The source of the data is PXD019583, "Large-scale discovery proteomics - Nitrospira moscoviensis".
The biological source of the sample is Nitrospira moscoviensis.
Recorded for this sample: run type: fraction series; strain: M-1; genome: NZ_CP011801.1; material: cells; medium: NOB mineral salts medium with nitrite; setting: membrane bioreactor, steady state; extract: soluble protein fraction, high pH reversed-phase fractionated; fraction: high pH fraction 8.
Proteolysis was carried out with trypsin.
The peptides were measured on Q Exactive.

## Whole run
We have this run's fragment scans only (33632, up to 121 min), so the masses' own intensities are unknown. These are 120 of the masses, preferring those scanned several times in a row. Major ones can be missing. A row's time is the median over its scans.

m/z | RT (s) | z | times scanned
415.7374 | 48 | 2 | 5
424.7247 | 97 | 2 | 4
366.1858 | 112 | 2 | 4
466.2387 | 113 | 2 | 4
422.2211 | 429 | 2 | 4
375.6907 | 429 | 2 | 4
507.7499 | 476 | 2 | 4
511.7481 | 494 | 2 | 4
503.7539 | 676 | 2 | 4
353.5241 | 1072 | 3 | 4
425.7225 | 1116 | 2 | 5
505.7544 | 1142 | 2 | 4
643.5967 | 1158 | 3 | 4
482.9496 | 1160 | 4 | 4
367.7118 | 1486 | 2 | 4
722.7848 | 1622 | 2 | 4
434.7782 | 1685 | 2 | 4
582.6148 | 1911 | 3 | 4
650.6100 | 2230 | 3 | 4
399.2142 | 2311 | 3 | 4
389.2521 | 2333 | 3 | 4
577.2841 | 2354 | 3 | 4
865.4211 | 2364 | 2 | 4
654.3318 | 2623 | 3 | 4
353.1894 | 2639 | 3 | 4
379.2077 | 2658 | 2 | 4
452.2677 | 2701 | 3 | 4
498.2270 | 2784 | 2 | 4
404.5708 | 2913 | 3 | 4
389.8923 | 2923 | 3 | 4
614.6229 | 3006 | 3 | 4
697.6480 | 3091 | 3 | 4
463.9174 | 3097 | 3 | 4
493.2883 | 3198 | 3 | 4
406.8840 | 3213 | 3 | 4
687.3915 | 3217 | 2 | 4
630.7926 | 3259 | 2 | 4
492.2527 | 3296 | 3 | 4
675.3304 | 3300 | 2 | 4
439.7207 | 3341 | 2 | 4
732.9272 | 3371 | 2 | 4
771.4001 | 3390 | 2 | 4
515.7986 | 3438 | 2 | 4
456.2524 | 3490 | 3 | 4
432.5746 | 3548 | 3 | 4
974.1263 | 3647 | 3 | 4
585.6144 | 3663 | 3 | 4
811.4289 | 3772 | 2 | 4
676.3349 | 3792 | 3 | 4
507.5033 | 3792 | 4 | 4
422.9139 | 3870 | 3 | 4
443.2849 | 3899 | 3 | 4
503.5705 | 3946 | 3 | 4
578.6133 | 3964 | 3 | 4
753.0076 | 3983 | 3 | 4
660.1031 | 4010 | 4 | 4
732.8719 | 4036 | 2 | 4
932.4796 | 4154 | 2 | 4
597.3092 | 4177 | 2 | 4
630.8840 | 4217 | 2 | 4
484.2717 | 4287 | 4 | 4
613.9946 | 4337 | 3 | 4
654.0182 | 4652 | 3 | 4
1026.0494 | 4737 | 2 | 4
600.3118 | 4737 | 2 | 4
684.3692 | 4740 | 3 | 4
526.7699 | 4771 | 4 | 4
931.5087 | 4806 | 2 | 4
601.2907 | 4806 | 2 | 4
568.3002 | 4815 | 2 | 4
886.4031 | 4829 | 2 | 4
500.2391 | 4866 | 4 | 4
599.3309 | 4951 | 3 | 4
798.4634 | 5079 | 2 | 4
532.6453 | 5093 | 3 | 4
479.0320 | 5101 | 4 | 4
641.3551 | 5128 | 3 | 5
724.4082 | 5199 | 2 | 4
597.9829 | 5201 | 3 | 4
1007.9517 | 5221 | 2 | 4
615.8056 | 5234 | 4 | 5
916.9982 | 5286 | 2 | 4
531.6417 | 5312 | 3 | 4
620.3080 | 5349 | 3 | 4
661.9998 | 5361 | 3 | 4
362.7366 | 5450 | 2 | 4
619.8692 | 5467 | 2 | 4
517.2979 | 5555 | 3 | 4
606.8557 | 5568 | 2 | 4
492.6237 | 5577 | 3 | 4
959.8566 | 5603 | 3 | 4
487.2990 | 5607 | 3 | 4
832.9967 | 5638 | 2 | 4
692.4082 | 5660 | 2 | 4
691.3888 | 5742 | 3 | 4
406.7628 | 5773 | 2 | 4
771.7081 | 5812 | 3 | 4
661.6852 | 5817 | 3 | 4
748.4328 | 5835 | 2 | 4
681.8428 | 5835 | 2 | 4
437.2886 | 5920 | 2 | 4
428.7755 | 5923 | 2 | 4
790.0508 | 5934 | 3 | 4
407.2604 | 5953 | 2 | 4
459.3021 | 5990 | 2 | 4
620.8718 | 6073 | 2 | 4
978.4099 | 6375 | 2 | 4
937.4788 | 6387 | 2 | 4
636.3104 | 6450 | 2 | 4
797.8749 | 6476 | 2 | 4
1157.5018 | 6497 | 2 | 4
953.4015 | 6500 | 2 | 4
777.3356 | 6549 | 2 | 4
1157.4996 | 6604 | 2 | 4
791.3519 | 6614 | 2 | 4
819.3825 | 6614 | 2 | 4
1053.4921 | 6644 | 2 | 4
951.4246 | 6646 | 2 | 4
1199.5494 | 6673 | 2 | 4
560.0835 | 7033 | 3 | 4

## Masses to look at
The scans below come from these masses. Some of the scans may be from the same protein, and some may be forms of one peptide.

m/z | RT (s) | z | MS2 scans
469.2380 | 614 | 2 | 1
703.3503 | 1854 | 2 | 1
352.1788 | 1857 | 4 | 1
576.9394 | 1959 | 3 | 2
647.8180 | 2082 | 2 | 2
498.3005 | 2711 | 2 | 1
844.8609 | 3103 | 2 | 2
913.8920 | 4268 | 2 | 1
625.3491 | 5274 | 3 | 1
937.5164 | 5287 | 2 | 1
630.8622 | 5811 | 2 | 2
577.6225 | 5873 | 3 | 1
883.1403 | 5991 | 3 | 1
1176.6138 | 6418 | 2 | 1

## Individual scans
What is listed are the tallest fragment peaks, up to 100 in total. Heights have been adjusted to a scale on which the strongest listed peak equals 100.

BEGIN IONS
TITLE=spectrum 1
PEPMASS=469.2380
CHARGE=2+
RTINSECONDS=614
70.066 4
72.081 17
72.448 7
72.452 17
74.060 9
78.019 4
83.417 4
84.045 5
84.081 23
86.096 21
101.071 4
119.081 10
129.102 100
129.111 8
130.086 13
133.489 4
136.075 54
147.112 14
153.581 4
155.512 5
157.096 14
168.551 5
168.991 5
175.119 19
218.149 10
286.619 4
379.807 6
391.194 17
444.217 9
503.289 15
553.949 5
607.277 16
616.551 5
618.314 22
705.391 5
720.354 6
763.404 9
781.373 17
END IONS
Proposed peptide: GVYDEAKR (prob. 70%); or anything else (prob. 30%)
Ions assigned: 72.081 is V immonium; 84.045 is E-H2O immonium; 84.081 is K-NH3 immonium; 129.102 is a2; 136.075 is Y immonium; 157.096 is b2; 175.119 is y1; 391.194 is y6++; 503.289 is y4; 618.314 is y5; 781.373 is y6

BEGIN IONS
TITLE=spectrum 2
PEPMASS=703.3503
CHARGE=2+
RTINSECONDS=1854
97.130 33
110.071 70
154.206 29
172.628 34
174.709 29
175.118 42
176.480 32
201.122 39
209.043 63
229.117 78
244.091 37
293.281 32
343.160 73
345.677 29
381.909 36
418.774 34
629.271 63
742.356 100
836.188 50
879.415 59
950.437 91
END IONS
Proposed peptide: VENIAHLMGHER (prob. 99%)
Ions assigned: 110.071 is H immonium; 175.118 is y1; 201.122 is a2; 229.117 is b2; 244.091 is int(EN); 343.160 is b3; 629.271 is y5; 742.356 is y6; 879.415 is y7; 950.437 is y8

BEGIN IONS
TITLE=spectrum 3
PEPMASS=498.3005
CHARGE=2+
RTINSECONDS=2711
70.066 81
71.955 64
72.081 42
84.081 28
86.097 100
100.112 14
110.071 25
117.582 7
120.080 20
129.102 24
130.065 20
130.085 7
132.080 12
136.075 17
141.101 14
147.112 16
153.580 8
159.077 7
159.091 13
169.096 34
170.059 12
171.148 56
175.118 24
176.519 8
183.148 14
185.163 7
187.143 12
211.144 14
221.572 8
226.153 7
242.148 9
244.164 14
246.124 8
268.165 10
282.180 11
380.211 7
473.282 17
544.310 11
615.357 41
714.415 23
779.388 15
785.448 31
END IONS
Proposed peptide: LPAVAAAIGGR (prob. 99%)
Ions assigned: 70.066 is P immonium; 72.081 is V immonium; 86.097 is L/I immonium; 141.101 is int(PA-CO); 169.096 is int(PA); 175.118 is y1; 183.148 is a2; 211.144 is b2; 242.148 is int(AVA); 268.165 is int(PAV); 282.180 is b3; 473.282 is y5; 544.310 is y6; 615.357 is y7; 714.415 is y8; 785.448 is y9

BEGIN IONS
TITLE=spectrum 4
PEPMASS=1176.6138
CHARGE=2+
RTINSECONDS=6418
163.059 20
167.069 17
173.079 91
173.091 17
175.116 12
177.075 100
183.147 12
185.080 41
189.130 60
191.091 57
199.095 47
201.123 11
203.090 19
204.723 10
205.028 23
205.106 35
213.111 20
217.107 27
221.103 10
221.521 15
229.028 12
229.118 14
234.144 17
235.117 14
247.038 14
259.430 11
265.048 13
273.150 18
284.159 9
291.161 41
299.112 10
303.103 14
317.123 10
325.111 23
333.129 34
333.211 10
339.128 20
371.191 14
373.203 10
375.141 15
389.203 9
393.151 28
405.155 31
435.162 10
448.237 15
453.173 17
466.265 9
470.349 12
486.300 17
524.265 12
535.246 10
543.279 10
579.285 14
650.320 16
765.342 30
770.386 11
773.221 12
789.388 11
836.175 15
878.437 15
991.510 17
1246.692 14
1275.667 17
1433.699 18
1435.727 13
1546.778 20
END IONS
Proposed peptide: LSSTLATMLASGVQLLDAMDVSK as its M+1 isotope (prob. 90%)
Ions assigned: 201.123 is b2; 234.144 is y2; 333.211 is y3; 371.191 is b4-H2O; 389.203 is b4; 448.237 is y4; 579.285 is y5; 650.320 is y6; 765.342 is y7; 878.437 is y8; 991.510 is y9; 1275.667 is y12

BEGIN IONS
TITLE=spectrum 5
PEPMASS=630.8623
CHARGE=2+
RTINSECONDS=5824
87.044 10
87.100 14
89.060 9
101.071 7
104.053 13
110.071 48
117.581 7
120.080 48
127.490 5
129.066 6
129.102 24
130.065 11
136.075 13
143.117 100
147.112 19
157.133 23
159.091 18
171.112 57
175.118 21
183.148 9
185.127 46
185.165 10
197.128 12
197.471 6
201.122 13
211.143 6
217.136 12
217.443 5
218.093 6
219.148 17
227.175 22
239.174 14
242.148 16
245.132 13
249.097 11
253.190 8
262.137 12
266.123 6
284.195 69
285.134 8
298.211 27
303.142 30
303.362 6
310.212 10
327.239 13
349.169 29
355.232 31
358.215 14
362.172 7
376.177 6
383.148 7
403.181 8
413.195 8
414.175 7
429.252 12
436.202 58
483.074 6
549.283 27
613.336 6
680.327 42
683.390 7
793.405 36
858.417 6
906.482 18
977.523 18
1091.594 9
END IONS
Proposed peptide: GILALLMISSDK (prob. 99%)
Ions assigned: 104.053 is M immonium; 129.102 is y1-H2O; 143.117 is a2; 147.112 is y1; 157.133 is int(LA-CO); 171.112 is b2; 185.127 is int(LA); 201.122 is int(IS); 217.136 is int(LM-CO); 227.175 is int(IL); 245.132 is int(LM); 262.137 is y2; 284.195 is b3; 298.211 is int(ILA); 327.239 is a4; 349.169 is y3; 355.232 is b4; 358.215 is int(LLM); 403.181 is int(ISSD); 429.252 is int(ALLM); 436.202 is y4; 549.283 is y5; 680.327 is y6; 793.405 is y7; 906.482 is y8; 977.523 is y9

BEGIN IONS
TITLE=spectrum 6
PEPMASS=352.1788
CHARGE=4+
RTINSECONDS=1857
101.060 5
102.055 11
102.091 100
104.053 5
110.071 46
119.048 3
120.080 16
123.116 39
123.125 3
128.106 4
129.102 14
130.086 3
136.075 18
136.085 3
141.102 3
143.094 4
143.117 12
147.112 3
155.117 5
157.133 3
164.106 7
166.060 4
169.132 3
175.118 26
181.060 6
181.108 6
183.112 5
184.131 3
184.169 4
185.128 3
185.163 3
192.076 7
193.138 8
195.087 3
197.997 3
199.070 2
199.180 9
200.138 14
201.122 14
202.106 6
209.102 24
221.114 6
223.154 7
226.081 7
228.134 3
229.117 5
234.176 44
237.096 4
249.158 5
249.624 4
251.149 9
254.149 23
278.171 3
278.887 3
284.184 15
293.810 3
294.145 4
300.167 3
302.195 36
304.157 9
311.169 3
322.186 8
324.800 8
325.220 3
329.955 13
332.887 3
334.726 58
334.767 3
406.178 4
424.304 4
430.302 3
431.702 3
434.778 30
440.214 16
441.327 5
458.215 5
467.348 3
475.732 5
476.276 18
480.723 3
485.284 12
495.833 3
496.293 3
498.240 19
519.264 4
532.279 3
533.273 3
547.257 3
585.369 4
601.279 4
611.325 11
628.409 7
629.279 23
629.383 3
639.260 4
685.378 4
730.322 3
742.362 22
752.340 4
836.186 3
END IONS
The same neutral mass as scan 2, in a different charge state and at about the same time. Shared peaks include that scan's b2, y1, y5 and y6.
Proposed peptide: VENIAHLMGHER (prob. 99%)
Ions assigned: 102.055 is E immonium; 104.053 is M immonium; 110.071 is H immonium; 175.118 is y1; 201.122 is a2; 221.114 is y3++; 229.117 is b2; 249.624 is y4++; 293.810 is y7+++; 294.145 is y7+++ M+1; 304.157 is y2; 322.186 is int(IAH); 431.702 is y7-NH3++; 440.214 is y7++; 475.732 is y8++; 498.240 is y4; 532.279 is y9++; 629.279 is y5; 742.362 is y6

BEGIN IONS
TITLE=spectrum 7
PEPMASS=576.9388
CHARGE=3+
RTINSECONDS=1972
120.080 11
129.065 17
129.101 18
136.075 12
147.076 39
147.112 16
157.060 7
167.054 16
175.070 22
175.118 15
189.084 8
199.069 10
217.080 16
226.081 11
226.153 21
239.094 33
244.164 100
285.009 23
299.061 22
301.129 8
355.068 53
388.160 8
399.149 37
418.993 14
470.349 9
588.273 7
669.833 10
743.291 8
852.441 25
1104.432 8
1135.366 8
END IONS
Proposed peptide: SSSEVSYHPLPADDPK (prob. 90%)
Ions assigned: 129.101 is y1-H2O; 136.075 is Y immonium; 147.076 is a2; 147.112 is y1; 157.060 is b2-H2O; 175.070 is b2; 226.153 is y2-H2O; 244.164 is y2; 388.160 is int(SYH); 399.149 is int(PADD); 669.833 is y12++; 852.441 is y8

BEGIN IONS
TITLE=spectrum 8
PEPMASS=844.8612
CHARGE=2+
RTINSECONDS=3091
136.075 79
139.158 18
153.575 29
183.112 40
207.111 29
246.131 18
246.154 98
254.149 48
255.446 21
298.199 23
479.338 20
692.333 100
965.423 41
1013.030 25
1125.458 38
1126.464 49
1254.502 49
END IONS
Proposed peptide: LSAYEC(+57.02)GSEPFSDAR (prob. 90%)
Ions assigned: 136.075 is Y immonium; 183.112 is b2-H2O; 246.154 is y2; 254.149 is b3-H2O; 692.333 is y6; 965.423 is y9; 1125.458 is y10; 1126.464 is y10 M+1; 1254.502 is y11

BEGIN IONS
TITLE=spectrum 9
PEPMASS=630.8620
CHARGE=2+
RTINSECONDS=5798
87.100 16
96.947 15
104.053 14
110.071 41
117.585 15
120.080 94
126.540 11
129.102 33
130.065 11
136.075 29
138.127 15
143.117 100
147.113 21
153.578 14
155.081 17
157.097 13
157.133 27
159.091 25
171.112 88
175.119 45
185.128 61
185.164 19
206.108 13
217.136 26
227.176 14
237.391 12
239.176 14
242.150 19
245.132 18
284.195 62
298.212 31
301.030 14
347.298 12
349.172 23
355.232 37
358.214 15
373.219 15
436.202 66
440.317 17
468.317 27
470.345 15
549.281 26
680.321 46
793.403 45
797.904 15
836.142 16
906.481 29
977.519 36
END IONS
Same precursor as scan 5 and at about the same time. Recurring here: that scan's y1, y3, y4, y5, y6, y7, y8 and y9.
Proposed peptide: GILALLMISSDK (prob. 99%)
Ions assigned: 104.053 is M immonium; 129.102 is y1-H2O; 143.117 is a2; 147.113 is y1; 157.133 is int(LA-CO); 171.112 is b2; 185.128 is int(LA); 217.136 is int(LM-CO); 227.176 is int(IL); 245.132 is int(LM); 284.195 is b3; 298.212 is int(ILA); 349.172 is y3; 355.232 is b4; 358.214 is int(LLM); 436.202 is y4; 440.317 is a5; 468.317 is b5; 549.281 is y5; 680.321 is y6; 793.403 is y7; 906.481 is y8; 977.519 is y9

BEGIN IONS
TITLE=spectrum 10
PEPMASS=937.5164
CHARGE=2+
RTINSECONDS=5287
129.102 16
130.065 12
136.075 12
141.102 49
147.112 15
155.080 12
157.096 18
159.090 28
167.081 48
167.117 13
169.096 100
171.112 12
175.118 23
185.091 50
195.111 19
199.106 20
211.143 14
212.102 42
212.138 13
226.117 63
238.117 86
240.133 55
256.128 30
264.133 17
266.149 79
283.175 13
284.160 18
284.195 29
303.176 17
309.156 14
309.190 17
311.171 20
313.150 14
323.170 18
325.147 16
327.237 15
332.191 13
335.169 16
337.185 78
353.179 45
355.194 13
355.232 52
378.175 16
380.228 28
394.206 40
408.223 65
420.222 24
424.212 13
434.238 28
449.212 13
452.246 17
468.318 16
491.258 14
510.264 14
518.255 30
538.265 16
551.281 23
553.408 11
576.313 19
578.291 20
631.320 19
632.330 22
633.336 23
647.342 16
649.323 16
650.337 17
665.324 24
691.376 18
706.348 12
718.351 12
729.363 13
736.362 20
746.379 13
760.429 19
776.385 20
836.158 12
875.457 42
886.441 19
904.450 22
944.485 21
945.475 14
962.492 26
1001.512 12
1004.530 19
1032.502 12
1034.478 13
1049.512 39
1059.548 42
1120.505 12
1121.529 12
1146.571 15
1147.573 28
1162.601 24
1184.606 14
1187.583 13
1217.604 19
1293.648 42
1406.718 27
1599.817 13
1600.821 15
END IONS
Compared with scan 5, this peptide measures about 613.31 Da heavier. Shared peaks include scan 5's b2, b3 and b4. Shifted by that mass: that scan's y1 to 760.429 (y6 here), y2 to 875.457 (y7 here), y3 to 962.492 (y8 here), y4 to 1049.512 (y9 here), y5 to 1162.601 (y10 here).
Proposed peptide: GILALLMISSDKTVEQR (prob. 99%)
Ions assigned: 171.112 is b2; 175.118 is y1; 284.195 is b3; 303.176 is y2; 327.237 is a4; 355.232 is b4; 468.318 is b5; 632.330 is y5; 760.429 is y6; 875.457 is y7; 944.485 is y8-H2O; 945.475 is y8-NH3; 962.492 is y8; 1032.502 is y9-NH3; 1049.512 is y9; 1162.601 is y10; 1293.648 is y11; 1406.718 is y12

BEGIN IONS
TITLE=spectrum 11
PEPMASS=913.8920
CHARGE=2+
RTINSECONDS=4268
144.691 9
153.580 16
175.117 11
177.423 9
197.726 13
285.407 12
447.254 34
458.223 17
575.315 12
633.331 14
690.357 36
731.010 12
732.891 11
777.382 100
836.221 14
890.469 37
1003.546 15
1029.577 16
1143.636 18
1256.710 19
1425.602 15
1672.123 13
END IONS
Proposed peptide: unknown

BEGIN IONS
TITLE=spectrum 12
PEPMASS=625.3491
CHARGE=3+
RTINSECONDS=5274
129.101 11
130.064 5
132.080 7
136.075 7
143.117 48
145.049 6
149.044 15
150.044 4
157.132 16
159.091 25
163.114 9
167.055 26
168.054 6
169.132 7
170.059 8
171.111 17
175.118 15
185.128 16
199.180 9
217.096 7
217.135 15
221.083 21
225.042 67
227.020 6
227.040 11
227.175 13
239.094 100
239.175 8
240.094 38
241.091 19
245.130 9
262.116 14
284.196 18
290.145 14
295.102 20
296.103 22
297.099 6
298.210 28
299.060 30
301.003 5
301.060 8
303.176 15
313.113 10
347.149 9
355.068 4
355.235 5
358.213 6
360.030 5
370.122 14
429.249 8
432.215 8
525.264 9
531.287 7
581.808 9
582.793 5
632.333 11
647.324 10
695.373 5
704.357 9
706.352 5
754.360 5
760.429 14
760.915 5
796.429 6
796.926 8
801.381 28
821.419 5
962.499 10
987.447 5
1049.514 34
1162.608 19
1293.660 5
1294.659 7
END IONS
The same neutral mass as scan 10, in a different charge state and at about the same time. Recurring here: scan 10's y1, y2, y5, y6, y8, y9, y10 and y11.
Proposed peptide: GILALLMISSDKTVEQR (prob. 99%)
Ions assigned: 143.117 is a2; 171.111 is b2; 175.118 is y1; 284.196 is b3; 298.210 is int(ILA); 303.176 is y2; 355.235 is b4; 358.213 is int(LLM); 429.249 is int(ALLM); 432.215 is y3; 525.264 is y9++; 531.287 is y4; 581.808 is y10++; 632.333 is y5; 647.324 is y11++; 760.429 is y6; 962.499 is y8; 1049.514 is y9; 1162.608 is y10; 1293.660 is y11; 1294.659 is y11 M+1

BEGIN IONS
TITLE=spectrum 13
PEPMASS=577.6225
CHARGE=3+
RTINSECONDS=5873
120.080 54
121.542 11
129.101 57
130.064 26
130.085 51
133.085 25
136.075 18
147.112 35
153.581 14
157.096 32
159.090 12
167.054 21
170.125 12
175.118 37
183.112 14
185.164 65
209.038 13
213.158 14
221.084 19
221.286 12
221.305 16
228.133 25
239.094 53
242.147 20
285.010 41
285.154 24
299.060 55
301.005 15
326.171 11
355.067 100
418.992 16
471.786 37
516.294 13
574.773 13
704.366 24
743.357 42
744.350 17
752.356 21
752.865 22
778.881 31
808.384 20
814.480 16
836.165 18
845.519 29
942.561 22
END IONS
Proposed peptide: not identified

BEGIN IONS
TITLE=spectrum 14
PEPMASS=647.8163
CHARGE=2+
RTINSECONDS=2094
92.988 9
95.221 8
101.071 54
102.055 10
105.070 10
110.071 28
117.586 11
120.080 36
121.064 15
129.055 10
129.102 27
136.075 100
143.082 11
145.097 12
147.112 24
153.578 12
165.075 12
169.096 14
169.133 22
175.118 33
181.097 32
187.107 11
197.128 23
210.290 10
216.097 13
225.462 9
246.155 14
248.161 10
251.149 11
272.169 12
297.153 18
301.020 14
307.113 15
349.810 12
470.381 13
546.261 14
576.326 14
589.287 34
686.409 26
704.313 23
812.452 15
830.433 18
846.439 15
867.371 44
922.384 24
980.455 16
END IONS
Proposed peptide: VSQIYDGEVER (prob. 99%)
Ions assigned: 101.071 is Q immonium; 102.055 is E immonium; 136.075 is Y immonium; 169.096 is b2-H2O; 175.118 is y1; 187.107 is b2; 297.153 is b3-H2O; 589.287 is y5; 704.313 is y6; 867.371 is y7; 980.455 is y8

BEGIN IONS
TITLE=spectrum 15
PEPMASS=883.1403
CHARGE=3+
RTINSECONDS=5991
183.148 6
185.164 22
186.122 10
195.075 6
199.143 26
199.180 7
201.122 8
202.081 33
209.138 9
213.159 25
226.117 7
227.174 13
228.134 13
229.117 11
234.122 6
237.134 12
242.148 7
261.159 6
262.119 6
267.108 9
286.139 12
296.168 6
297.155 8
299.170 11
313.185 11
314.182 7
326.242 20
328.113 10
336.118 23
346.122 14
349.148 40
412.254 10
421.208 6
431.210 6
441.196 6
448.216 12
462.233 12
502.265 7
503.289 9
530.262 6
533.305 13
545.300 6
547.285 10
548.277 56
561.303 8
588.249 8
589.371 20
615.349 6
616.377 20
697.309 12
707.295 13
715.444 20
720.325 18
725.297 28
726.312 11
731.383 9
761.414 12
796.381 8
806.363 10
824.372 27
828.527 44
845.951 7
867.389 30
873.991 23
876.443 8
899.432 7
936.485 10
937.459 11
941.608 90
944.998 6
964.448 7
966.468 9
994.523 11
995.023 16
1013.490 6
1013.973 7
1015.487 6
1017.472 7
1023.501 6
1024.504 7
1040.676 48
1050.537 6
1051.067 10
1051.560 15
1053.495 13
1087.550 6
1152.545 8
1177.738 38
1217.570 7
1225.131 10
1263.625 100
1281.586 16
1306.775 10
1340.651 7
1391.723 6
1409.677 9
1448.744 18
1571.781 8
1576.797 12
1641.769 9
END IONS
Proposed peptide: VVSNFIVQALQGKPLSVFGDGSQTR (prob. 99%)
Ions assigned: 199.143 is b2; 299.170 is int(VQA); 313.185 is int(QAL); 314.182 is int(QGK); 349.148 is int(SNF); 412.254 is int(IVQA); 448.216 is int(VSNF); 462.233 is int(SNFI); 530.262 is b5-NH3; 547.285 is b5; 548.277 is y5; 720.325 is y7; 867.389 is y8; 936.485 is y18-NH3++; 944.998 is y18++; 966.468 is y9; 994.523 is y19++; 995.023 is y19++ M+1; 1051.067 is y20++; 1051.560 is y20++ M+1; 1053.495 is y10; 1225.131 is y23++; 1263.625 is y12; 1391.723 is y13; 1448.744 is y14; 1576.797 is y15
Likely co-fragmented peptide: VAYGDIVEGVTMKEEFDEVTGLSR, 3+, precursor 882.09. Ions: 533.305 is y5; 761.414 is y7; 876.443 is y8; 1023.501 is y9; 1152.545 is y10; 1281.586 is y11; 1409.677 is y12; 1641.769 is y14

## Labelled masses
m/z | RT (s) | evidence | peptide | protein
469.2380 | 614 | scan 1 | GVYDEAKR (uncertain) | Uxs, if the peptide is right
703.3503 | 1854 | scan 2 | VENIAHLMGHER | Uxs
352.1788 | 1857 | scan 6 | VENIAHLMGHER | Uxs
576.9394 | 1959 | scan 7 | SSSEVSYHPLPADDPK | Uxs
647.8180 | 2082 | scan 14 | VSQIYDGEVER | gspF
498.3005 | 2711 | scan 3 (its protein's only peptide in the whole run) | LPAVAAAIGGR | nuoN (rests on one peptide)
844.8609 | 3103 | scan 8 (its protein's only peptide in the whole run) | LSAYEC(+57.02)GSEPFSDAR | nuoA (rests on one peptide)
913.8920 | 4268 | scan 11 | unknown | -
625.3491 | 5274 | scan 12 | GILALLMISSDKTVEQR | Uxs
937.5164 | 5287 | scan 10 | GILALLMISSDKTVEQR | Uxs
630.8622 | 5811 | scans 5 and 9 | GILALLMISSDK | Uxs
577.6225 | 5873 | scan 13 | unknown | -
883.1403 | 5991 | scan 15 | VVSNFIVQALQGKPLSVFGDGSQTR | Uxs
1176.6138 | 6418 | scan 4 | LSSTLATMLASGVQLLDAMDVSK as its M+1 isotope | gspF

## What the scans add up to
- Scans 2, 5, 6, 7, 9, 10, 12 and 15: 5 peptides of UDP-glucuronate decarboxylase (Uxs, A0A0K2GFL2). These scans cover residues 38-49, 187-211, 222-238 and 282-297 of its 339 residues. Scan 1 may belong here too.
- Scans 4 and 14: 2 peptides of General secretion pathway protein F (gspF, A0A0K2GC48). These scans cover residues 279-301 and 360-370 of its 410 residues.